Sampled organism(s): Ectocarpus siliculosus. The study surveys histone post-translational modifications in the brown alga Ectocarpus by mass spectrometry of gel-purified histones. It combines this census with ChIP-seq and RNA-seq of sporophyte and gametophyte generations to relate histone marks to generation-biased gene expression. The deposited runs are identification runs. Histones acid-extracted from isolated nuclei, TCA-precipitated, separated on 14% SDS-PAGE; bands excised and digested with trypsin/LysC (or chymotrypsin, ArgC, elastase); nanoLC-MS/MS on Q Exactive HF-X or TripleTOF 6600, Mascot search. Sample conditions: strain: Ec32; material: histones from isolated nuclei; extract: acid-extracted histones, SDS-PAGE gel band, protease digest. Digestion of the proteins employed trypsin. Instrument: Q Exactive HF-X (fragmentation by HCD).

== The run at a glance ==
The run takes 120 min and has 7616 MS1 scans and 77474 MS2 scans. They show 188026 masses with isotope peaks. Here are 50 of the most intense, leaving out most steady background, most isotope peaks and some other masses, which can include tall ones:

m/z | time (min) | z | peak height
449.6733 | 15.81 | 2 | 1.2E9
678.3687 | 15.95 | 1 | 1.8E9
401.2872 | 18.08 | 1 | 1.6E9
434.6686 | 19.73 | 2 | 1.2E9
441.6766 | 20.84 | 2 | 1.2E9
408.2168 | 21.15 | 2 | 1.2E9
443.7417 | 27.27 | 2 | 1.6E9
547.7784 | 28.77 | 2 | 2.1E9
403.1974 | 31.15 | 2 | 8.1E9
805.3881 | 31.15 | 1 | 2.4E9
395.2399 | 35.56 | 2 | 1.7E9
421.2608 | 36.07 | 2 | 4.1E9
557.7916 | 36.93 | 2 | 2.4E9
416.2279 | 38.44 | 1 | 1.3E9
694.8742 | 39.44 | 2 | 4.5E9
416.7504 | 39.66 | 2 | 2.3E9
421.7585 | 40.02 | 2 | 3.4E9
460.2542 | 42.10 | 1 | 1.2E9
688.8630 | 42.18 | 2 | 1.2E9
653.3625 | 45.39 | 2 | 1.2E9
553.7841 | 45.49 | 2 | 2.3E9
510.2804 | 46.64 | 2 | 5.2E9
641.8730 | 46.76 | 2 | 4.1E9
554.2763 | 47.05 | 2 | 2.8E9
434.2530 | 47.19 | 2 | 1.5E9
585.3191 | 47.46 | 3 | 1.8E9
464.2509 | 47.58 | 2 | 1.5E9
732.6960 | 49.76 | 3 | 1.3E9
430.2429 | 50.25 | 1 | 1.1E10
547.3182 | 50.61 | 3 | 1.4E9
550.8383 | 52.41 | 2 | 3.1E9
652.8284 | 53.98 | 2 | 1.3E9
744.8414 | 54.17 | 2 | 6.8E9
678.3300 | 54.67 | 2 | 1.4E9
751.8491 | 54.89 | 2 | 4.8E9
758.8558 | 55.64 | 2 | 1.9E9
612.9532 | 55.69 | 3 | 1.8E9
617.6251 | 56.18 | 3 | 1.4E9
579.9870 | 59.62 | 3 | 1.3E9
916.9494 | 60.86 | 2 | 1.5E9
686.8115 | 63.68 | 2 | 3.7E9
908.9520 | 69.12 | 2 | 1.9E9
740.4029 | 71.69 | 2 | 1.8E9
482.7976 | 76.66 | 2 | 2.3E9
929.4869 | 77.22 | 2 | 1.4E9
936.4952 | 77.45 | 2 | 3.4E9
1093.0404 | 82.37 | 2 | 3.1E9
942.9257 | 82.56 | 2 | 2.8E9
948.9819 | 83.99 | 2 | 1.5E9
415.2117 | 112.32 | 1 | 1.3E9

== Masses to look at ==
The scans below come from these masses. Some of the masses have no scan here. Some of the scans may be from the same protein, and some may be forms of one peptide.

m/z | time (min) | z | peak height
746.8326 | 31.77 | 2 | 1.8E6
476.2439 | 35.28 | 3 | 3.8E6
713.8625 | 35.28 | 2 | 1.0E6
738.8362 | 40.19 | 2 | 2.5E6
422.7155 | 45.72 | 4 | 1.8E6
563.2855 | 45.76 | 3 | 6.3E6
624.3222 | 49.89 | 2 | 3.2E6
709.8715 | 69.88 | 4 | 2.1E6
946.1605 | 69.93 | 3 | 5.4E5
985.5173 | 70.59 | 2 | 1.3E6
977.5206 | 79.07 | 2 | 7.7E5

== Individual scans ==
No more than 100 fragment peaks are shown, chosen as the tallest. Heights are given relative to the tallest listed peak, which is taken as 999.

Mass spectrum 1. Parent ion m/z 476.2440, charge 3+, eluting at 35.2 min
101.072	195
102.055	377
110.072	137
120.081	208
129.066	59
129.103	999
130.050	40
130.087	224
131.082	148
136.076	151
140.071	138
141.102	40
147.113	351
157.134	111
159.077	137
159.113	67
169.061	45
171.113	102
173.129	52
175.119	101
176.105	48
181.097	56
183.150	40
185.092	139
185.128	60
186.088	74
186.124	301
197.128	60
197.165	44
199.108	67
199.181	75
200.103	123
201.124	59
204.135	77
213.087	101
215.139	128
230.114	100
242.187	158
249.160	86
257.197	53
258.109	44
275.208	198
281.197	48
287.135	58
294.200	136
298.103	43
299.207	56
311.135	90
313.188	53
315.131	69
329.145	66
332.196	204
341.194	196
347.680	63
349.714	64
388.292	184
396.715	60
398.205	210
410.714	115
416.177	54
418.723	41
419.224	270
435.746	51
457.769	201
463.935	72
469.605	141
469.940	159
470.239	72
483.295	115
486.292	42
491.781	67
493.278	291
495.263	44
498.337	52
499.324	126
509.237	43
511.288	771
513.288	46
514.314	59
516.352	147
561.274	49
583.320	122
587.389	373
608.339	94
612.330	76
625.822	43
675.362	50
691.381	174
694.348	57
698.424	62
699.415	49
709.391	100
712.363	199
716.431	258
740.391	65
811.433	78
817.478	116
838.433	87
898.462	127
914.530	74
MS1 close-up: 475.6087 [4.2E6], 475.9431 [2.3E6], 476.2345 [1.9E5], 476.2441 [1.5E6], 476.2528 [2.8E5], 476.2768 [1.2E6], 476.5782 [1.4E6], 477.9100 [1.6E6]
Rank 1: TGQEISVEIEHGK (prob. 99%)
Source protein: Pyruvate carboxylase (PYC, D8LCR8)
What each peak is: 147.11 y1 | 204.14 y2 | 341.19 y3 | 470.24 y4 | 583.32 y5 | 712.36 y6 | 811.43 y7 | 898.46 y8 | 159.08 b2 | 287.14 b3 | 416.18 b4 | 129.10 y1-H2O | 130.09 y1-NH3 | 186.12 y2-H2O | 694.35 y6-H2O | 347.68 y6-H2O^2+ | 625.82 y11-H2O^2+ | 131.08 a2 | 101.07 imm Q | 102.06 imm E | 110.07 imm H

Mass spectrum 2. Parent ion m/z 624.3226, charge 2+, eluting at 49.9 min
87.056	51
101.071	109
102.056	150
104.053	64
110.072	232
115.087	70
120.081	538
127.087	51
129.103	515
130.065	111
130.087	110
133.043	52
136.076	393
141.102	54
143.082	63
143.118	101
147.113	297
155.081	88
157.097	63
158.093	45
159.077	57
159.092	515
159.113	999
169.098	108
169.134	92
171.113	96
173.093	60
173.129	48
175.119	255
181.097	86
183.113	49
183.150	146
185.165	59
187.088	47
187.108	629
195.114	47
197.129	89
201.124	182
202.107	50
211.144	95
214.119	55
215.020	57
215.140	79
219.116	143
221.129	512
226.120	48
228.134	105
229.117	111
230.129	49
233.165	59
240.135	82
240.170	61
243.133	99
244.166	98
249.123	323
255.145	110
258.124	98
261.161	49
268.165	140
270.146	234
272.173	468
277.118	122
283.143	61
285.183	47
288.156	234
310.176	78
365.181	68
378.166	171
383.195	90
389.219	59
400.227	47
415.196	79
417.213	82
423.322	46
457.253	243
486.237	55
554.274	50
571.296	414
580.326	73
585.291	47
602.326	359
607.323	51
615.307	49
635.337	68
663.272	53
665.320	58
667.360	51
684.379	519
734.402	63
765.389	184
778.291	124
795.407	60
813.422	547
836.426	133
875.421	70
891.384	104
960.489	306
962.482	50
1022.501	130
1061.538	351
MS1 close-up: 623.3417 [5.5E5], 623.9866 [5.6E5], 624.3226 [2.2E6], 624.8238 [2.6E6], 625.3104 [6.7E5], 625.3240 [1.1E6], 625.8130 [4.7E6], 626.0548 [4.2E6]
Rank 1: SVTFELNGQPR (prob. 99%)
Source protein: Pyruvate carboxylase (PYC, D8LCR8)
What each peak is: 175.12 y1 | 272.17 y2 | 400.23 y3 | 457.25 y4 | 571.30 y5 | 684.38 y6 | 813.42 y7 | 960.49 y8 | 1061.54 y9 | 187.11 b2 | 288.16 b3 | 158.09 y1-NH3 | 255.15 y2-NH3 | 554.27 y5-NH3 | 795.41 y7-H2O | 169.10 b2-H2O | 270.15 b3-H2O | 417.21 b4-H2O | 159.11 a2 | 173.13 VT-CO internal | 183.11 VT-H2O internal | 201.12 VT internal | 215.14 EL-CO internal | 221.13 TF-CO internal | 226.12 QP internal | 228.13 LN internal | 243.13 EL internal | 249.12 TF internal | 277.12 FE internal | 283.14 GQP internal | 378.17 TFE internal | 87.06 imm N | 101.07 imm Q | 102.06 imm E | 120.08 imm F

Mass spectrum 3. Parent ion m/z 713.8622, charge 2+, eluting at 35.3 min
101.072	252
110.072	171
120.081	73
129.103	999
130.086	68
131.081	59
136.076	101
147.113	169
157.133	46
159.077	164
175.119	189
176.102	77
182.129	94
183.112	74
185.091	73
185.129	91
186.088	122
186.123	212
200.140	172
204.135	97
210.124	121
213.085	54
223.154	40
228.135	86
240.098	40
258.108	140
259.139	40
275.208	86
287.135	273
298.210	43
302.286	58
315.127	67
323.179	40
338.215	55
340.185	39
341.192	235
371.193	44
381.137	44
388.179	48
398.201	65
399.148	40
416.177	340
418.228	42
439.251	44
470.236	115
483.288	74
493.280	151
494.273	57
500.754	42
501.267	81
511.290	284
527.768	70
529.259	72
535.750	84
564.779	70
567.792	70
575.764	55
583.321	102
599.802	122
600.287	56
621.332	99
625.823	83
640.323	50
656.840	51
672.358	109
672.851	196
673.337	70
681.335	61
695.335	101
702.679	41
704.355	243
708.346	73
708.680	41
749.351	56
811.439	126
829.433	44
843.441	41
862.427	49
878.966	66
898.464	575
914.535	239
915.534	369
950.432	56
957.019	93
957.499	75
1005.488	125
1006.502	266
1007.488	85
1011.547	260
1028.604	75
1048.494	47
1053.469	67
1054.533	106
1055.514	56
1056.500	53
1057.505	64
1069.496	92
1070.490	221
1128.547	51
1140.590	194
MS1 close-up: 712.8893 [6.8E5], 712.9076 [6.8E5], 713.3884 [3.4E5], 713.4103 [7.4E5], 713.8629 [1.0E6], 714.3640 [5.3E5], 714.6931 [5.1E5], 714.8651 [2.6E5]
The same neutral mass as scan 1, at another charge and at about the same time. The peaks in common include scan 1's b4, y1, y2, y3, y4, y5, y7 and y8.
Rank 1: TGQEISVEIEHGK (prob. 99%)
Source protein: Pyruvate carboxylase (PYC, D8LCR8)
What each peak is: 147.11 y1 | 204.14 y2 | 341.19 y3 | 470.24 y4 | 583.32 y5 | 811.44 y7 | 898.46 y8 | 1011.55 y9 | 1140.59 y10 | 159.08 b2 | 287.14 b3 | 416.18 b4 | 529.26 b5 | 957.50 b9 | 129.10 y1-H2O | 130.09 y1-NH3 | 186.12 y2-H2O | 695.34 y6-NH3 | 625.82 y11-H2O^2+ | 399.15 b4-NH3 | 1069.50 b10-NH3 | 131.08 a2 | 259.14 a3 | 501.27 a5 | 371.19 QEI internal | 101.07 imm Q | 110.07 imm H

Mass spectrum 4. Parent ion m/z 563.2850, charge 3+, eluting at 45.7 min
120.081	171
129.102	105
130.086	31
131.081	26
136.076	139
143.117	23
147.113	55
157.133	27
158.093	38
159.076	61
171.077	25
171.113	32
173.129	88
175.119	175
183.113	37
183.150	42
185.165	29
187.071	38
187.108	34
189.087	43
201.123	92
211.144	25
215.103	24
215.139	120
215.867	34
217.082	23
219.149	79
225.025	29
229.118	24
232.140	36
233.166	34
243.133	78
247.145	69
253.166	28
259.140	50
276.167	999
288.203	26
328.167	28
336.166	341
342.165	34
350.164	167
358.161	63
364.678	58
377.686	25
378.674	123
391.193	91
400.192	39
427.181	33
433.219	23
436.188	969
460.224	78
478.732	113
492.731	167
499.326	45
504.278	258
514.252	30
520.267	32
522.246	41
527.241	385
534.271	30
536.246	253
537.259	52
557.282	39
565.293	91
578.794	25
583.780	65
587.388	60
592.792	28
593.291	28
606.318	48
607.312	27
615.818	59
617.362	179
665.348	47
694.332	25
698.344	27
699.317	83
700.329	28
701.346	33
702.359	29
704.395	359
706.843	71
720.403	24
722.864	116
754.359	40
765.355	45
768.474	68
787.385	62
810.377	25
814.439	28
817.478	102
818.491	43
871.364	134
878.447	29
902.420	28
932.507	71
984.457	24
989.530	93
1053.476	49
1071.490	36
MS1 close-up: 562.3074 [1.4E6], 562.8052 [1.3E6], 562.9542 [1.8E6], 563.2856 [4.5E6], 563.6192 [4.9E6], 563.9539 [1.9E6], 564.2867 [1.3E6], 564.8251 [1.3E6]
Rank 1: FREEHGDLSILDTR (prob. 99%)
Source protein: Pyruvate carboxylase (PYC, D8LCR8)
What each peak is: 175.12 y1 | 276.17 y2 | 391.19 y3 | 504.28 y4 | 617.36 y5 | 704.40 y6 | 817.48 y7 | 932.51 y8 | 989.53 y9 | 433.22 b3 | 699.32 b5 | 350.16 b5^2+ | 378.67 b6^2+ | 871.36 b7 | 436.19 b7^2+ | 984.46 b8 | 492.73 b8^2+ | 1071.49 b9 | 536.25 b9^2+ | 592.79 b10^2+ | 706.84 b12^2+ | 158.09 y1-NH3 | 259.14 y2-NH3 | 427.18 b7-H2O^2+ | 1053.48 b9-H2O | 527.24 b9-H2O^2+ | 583.78 b10-H2O^2+ | 557.28 p-H2O^3+ | 173.13 LS-CO internal | 183.11 LS-H2O internal | 189.09 DT-CO internal | 201.12 LS internal | 217.08 DT internal | 229.12 DL internal | 120.08 imm F | 593.29 b10^2+ 13C

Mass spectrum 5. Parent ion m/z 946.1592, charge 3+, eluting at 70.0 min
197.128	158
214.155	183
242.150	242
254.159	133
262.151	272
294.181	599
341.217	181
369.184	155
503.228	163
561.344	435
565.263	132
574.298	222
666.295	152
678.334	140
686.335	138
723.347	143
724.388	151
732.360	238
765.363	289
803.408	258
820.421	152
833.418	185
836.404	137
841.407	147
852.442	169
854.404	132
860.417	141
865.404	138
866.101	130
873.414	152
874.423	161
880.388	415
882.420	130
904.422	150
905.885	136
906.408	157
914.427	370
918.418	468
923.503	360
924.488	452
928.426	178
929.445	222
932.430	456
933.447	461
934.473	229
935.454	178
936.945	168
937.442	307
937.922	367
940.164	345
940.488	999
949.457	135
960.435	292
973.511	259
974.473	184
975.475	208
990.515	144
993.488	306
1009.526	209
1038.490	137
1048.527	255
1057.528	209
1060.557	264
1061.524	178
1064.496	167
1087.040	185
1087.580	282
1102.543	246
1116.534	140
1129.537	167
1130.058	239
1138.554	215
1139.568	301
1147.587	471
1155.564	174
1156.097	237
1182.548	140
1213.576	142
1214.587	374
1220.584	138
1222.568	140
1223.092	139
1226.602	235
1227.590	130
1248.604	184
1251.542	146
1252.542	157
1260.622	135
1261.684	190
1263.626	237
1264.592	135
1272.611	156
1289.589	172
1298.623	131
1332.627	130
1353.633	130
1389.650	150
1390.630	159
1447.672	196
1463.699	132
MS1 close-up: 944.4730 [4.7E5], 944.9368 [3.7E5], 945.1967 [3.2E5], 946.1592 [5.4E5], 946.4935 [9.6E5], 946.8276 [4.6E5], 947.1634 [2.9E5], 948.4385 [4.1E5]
Rank 1: QLVGEHGVAVTEQDLISHAQYPAVFK (prob. 90%)
Source protein: Pyruvate carboxylase (PYC, D8LCR8)
What each peak is: 294.18 y2 | 197.13 y3^2+ | 561.34 y5 | 724.39 y6 | 923.50 y8 | 1060.56 y9 | 1147.59 y10 | 574.30 y10^2+ | 973.51 y17^2+ | 242.15 b2 | 341.22 b3 | 820.42 b8 | 1463.70 b14 | 732.36 b14^2+ | 1138.55 b21^2+ | 803.41 b8-NH3 | 723.35 b14-H2O^2+ | 1048.53 b20-NH3^2+ | 1130.06 b21-NH3^2+ | 1263.63 b24-NH3^2+ | 214.16 a2 | 940.16 p-H2O^3+ | 940.49 p-NH3^3+

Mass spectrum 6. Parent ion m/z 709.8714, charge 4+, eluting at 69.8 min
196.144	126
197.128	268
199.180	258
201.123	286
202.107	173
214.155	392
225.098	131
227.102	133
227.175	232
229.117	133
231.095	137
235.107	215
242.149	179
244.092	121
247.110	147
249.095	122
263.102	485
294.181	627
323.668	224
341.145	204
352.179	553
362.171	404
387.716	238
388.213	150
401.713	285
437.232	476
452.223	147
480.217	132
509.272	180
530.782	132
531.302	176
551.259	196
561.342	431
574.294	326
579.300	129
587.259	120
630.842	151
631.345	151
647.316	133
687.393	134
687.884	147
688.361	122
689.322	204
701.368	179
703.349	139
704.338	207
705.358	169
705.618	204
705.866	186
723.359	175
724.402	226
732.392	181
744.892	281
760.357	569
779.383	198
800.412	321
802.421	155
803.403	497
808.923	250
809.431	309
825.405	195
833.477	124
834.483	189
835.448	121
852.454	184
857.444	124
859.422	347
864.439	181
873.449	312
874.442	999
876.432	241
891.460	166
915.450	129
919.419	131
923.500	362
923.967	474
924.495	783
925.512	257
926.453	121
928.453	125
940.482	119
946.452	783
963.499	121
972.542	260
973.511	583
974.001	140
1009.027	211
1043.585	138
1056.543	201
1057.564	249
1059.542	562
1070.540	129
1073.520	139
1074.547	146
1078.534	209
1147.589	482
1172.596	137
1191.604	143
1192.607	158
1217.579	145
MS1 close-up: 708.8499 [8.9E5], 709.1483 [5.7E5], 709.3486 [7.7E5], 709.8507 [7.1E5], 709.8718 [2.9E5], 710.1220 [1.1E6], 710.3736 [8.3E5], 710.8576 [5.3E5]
The same neutral mass as scan 5, in a different charge state and at about the same time. Shared peaks include that scan's y2, y3^2+, y5, y6, y8, y10, y10^2+ and y17^2+.
Rank 1: QLVGEHGVAVTEQDLISHAQYPAVFK (prob. 99%)
Source protein: Pyruvate carboxylase (PYC, D8LCR8)
What each peak is: 294.18 y2 | 197.13 y3^2+ | 561.34 y5 | 724.40 y6 | 852.45 y7 | 923.50 y8 | 530.78 y9^2+ | 1147.59 y10 | 574.29 y10^2+ | 630.84 y11^2+ | 687.39 y12^2+ | 744.89 y13^2+ | 808.92 y14^2+ | 873.45 y15^2+ | 923.97 y16^2+ | 973.51 y17^2+ | 1009.03 y18^2+ | 242.15 b2 | 891.46 b9 | 835.45 y7-NH3 | 800.41 y14-NH3^2+ | 864.44 y15-H2O^2+ | 915.45 y16-NH3^2+ | 1078.53 y20-NH3^2+ | 509.27 b5-H2O | 647.32 b6-NH3 | 323.67 b6-H2O^2+ | 703.35 b7-H2O | 704.34 b7-NH3 | 352.18 b7-H2O^2+ | 802.42 b8-H2O | 803.40 b8-NH3 | 401.71 b8-H2O^2+ | 874.44 b9-NH3 | 437.23 b9-H2O^2+ | 972.54 b10-H2O | 1074.55 b11-NH3 | 723.36 b14-H2O^2+ | 214.16 a2 | 705.36 p-H2O^4+ | 705.62 p-NH3^4+ | 199.18 LI-CO internal | 201.12 VT internal | 225.10 SH internal | 227.18 LI internal | 229.12 DL internal | 231.10 TE internal | 244.09 QD internal | 631.35 y11^2+ 13C | 705.87 p-NH3^4+ 13C | 809.43 y14^2+ 13C

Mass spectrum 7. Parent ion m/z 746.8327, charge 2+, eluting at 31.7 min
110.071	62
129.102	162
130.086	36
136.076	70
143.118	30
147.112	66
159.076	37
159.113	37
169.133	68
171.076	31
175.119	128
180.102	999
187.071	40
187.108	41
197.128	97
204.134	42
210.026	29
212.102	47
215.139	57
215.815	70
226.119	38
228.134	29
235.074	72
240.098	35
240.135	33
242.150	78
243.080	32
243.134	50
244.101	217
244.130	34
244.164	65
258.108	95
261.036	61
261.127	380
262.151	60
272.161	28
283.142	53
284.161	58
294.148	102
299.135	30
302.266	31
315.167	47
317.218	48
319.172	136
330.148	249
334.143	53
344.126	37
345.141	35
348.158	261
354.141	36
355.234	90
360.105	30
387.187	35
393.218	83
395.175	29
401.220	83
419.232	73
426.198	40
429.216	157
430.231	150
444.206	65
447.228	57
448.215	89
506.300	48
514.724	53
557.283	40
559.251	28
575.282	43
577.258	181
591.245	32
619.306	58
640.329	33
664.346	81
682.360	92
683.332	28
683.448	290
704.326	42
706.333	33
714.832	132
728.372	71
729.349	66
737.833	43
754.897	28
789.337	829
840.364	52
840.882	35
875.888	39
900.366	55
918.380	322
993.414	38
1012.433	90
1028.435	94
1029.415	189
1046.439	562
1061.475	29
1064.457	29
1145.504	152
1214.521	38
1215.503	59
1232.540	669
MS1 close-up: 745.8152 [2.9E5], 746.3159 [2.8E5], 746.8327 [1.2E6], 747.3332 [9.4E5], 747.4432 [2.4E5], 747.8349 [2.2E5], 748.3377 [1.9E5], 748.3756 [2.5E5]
Rank 1: LM[Oxidation]SVQEPDEEGSR (prob. 99%)
Source protein: Pyruvate carboxylase (PYC, D8LCR8)
What each peak is: 175.12 y1 | 262.15 y2 | 319.17 y3 | 448.22 y4 | 577.26 y5 | 789.34 y7 | 395.18 y7^2+ | 918.38 y8 | 1046.44 y9 | 1145.50 y10 | 1232.54 y11 | 261.13 b2 | 348.16 b3 | 447.23 b4 | 575.28 b5 | 704.33 b6 | 559.25 y5-H2O | 900.37 y8-H2O | 1029.42 y9-NH3 | 1214.52 y11-H2O | 1215.50 y11-NH3 | 197.13 b2-CH4SO | 284.16 b3-CH4SO | 330.15 b3-H2O | 429.22 b4-H2O | 640.33 b6-CH4SO | 419.23 a4 | 714.83 p-CH4SO^2+ | 737.83 p-H2O^2+ | 159.08 EG-CO internal | 159.11 SV-CO internal | 187.07 EG internal | 187.11 SV internal | 228.13 VQ internal | 235.07 M[Oxidation]S internal | 240.10 QE-H2O internal | 258.11 QE internal | 315.17 SVQ internal | 334.14 M[Oxidation]SV internal | 444.21 SVQE internal

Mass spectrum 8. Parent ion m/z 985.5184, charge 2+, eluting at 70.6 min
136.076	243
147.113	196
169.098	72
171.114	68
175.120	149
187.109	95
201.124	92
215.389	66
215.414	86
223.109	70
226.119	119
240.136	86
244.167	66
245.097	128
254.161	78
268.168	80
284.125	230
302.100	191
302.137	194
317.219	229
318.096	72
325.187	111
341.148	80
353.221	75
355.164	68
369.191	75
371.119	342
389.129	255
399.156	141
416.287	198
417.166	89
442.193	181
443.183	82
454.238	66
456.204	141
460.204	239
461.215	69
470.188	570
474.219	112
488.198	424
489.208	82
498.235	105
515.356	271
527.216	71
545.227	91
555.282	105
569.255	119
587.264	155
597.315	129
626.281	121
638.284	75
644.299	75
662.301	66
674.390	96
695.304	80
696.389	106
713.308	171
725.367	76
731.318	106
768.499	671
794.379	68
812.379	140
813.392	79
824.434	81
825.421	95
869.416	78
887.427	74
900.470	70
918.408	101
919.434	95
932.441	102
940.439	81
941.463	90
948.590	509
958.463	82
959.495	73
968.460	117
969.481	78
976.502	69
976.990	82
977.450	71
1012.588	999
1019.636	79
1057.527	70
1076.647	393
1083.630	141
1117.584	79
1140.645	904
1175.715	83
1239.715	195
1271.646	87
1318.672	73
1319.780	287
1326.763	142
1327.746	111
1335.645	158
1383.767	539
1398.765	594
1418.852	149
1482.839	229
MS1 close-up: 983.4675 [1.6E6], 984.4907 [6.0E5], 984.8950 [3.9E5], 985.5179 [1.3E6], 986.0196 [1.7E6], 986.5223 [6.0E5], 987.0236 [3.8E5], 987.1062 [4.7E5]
Rank 1: ADDSVVGSVGAPM[Oxidation]PGVVVGIK (prob. 99%)
Source protein: Pyruvate carboxylase (PYC, D8LCR8)
What each peak is: 147.11 y1 | 317.22 y3 | 416.29 y4 | 515.36 y5 | 768.50 y8 | 1012.59 y10 | 1083.63 y11 | 1140.65 y12 | 1239.72 y13 | 1326.76 y14 | 1383.77 y15 | 1482.84 y16 | 302.10 b3 | 389.13 b4 | 488.20 b5 | 587.26 b6 | 644.30 b7 | 731.32 b8 | 948.59 y10-CH4SO | 1076.65 y12-CH4SO | 1175.72 y13-CH4SO | 371.12 b4-H2O | 470.19 b5-H2O | 569.26 b6-H2O | 626.28 b7-H2O | 713.31 b8-H2O | 812.38 b9-H2O | 940.44 b11-H2O | 460.20 a5 | 976.50 p-H2O^2+ | 169.10 AP internal | 171.11 GI internal | 187.11 SV internal | 226.12 GAP internal | 245.10 PM[Oxidation] internal | 284.13 DSV-H2O internal | 302.14 DSV internal | 318.10 DDS internal | 325.19 VGAP internal | 353.22 PGVV internal | 498.24 PM[Oxidation]PGV internal

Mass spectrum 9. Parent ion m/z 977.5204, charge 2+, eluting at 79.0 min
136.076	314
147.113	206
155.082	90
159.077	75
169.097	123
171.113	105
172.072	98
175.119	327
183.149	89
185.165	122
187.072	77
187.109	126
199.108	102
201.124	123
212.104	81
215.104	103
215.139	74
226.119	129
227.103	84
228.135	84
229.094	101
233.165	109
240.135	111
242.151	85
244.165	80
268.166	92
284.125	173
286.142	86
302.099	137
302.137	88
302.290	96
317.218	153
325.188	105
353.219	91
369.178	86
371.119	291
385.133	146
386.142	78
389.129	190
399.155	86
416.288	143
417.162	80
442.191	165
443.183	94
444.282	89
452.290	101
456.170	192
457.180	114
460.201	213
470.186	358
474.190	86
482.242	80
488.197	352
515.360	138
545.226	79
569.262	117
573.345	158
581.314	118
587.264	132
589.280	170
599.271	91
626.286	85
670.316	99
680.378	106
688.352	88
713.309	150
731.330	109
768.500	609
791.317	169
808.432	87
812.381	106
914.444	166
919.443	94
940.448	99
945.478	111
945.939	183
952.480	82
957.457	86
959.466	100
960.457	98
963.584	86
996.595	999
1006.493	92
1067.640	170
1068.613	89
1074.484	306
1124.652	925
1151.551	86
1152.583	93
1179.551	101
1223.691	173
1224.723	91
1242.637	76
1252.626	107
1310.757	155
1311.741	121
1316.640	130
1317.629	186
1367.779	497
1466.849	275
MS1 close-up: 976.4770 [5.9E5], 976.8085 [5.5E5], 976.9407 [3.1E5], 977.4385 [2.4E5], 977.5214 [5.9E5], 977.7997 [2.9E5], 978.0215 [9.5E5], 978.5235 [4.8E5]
Relative to scan 8, this peptide measures about 16.00 Da lighter. Shared peaks include that scan's b5, b6, b8, y1, y3, y4, y5 and y8. Moved by the same mass: that scan's y10 to 996.60, y11 to 1067.64, y12 to 1124.65, y14 to 1310.76, y15 to 1367.78.
Rank 1: ADDSVVGSVGAPMPGVVVGIK (prob. 99%)
Source protein: Pyruvate carboxylase (PYC, D8LCR8)
What each peak is: 147.11 y1 | 317.22 y3 | 416.29 y4 | 515.36 y5 | 768.50 y8 | 996.60 y10 | 1067.64 y11 | 1124.65 y12 | 1310.76 y14 | 1367.78 y15 | 1466.85 y16 | 187.07 b2 | 302.10 b3 | 389.13 b4 | 488.20 b5 | 587.26 b6 | 731.33 b8 | 371.12 b4-H2O | 470.19 b5-H2O | 569.26 b6-H2O | 626.29 b7-H2O | 713.31 b8-H2O | 812.38 b9-H2O | 940.45 b11-H2O | 159.08 a2 | 155.08 PG internal | 169.10 AP internal | 171.11 GI internal | 187.11 SV internal | 226.12 GAP internal | 228.14 VGA internal | 284.13 DSV-H2O internal | 302.14 DSV internal | 325.19 VGAP internal | 353.22 PGVV internal | 417.16 DDSV internal | 452.29 PGVVV internal | 482.24 PMPGV internal | 581.31 PMPGVV internal

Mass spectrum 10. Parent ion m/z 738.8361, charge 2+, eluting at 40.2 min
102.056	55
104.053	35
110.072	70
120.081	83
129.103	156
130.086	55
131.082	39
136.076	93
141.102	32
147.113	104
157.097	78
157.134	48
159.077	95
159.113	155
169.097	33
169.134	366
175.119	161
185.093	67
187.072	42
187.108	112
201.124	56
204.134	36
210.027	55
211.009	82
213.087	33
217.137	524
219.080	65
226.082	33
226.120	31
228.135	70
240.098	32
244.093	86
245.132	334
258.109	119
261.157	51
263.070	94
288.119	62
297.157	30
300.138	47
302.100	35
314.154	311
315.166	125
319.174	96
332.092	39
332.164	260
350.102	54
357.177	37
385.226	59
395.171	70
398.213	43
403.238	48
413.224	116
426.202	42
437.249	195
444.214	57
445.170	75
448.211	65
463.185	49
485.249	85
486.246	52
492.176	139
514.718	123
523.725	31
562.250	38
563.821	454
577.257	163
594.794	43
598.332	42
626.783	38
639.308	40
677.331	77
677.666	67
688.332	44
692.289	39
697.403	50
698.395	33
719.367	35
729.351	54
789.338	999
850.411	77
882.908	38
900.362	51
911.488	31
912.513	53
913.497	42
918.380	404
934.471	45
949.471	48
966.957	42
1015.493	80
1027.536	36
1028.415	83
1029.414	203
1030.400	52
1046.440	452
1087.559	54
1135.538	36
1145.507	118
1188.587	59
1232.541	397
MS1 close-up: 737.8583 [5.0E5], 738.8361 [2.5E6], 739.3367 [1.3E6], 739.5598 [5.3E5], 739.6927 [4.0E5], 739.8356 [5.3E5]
Relative to scan 7, this peptide measures about 15.99 Da lighter. The peaks in common include scan 7's y4, y5, y7, y7^2+, y8, y9, y10 and y11. Moved by the same mass: scan 7's b2 to 245.13, b3 to 332.16, b6 to 688.33.
Rank 1: LMSVQEPDEEGSR (prob. 99%)
Source protein: Pyruvate carboxylase (PYC, D8LCR8)
What each peak is: 175.12 y1 | 319.17 y3 | 448.21 y4 | 577.26 y5 | 692.29 y6 | 789.34 y7 | 395.17 y7^2+ | 918.38 y8 | 1046.44 y9 | 523.73 y9^2+ | 1145.51 y10 | 1232.54 y11 | 245.13 b2 | 332.16 b3 | 688.33 b6 | 900.36 y8-H2O | 1029.41 y9-NH3 | 514.72 y9-H2O^2+ | 314.15 b3-H2O | 413.22 b4-H2O | 217.14 a2 | 159.08 EG-CO internal | 159.11 SV-CO internal | 169.10 SV-H2O internal | 185.09 PD-CO internal | 187.07 EG internal | 187.11 SV internal | 213.09 PD internal | 219.08 MS internal | 228.14 VQ internal | 240.10 QE-H2O internal | 258.11 QE internal | 297.16 SVQ-H2O internal | 315.17 SVQ internal | 357.18 VQE internal | 102.06 imm E | 104.05 imm M

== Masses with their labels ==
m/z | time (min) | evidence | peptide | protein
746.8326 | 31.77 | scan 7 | LM[Oxidation]SVQEPDEEGSR | PYC
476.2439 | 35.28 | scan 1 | TGQEISVEIEHGK | PYC
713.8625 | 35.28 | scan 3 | TGQEISVEIEHGK | PYC
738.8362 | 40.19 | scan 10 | LMSVQEPDEEGSR | PYC
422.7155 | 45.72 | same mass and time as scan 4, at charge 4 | FREEHGDLSILDTR | PYC
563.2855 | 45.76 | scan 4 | FREEHGDLSILDTR | PYC
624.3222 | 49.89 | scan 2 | SVTFELNGQPR | PYC
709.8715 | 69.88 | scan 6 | QLVGEHGVAVTEQDLISHAQYPAVFK | PYC
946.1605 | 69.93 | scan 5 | QLVGEHGVAVTEQDLISHAQYPAVFK | PYC
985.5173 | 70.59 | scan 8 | ADDSVVGSVGAPM[Oxidation]PGVVVGIK | PYC
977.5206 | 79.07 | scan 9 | ADDSVVGSVGAPMPGVVVGIK | PYC

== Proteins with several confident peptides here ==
- Scans 1, 2, 3, 4, 5, 6, 7, 8, 9 and 10: 6 peptides of Pyruvate carboxylase (PYC, D8LCR8). These scans cover residues 966-991, 996-1009, 1017-1029, 1035-1058 and 1077-1097 of its 1152 residues.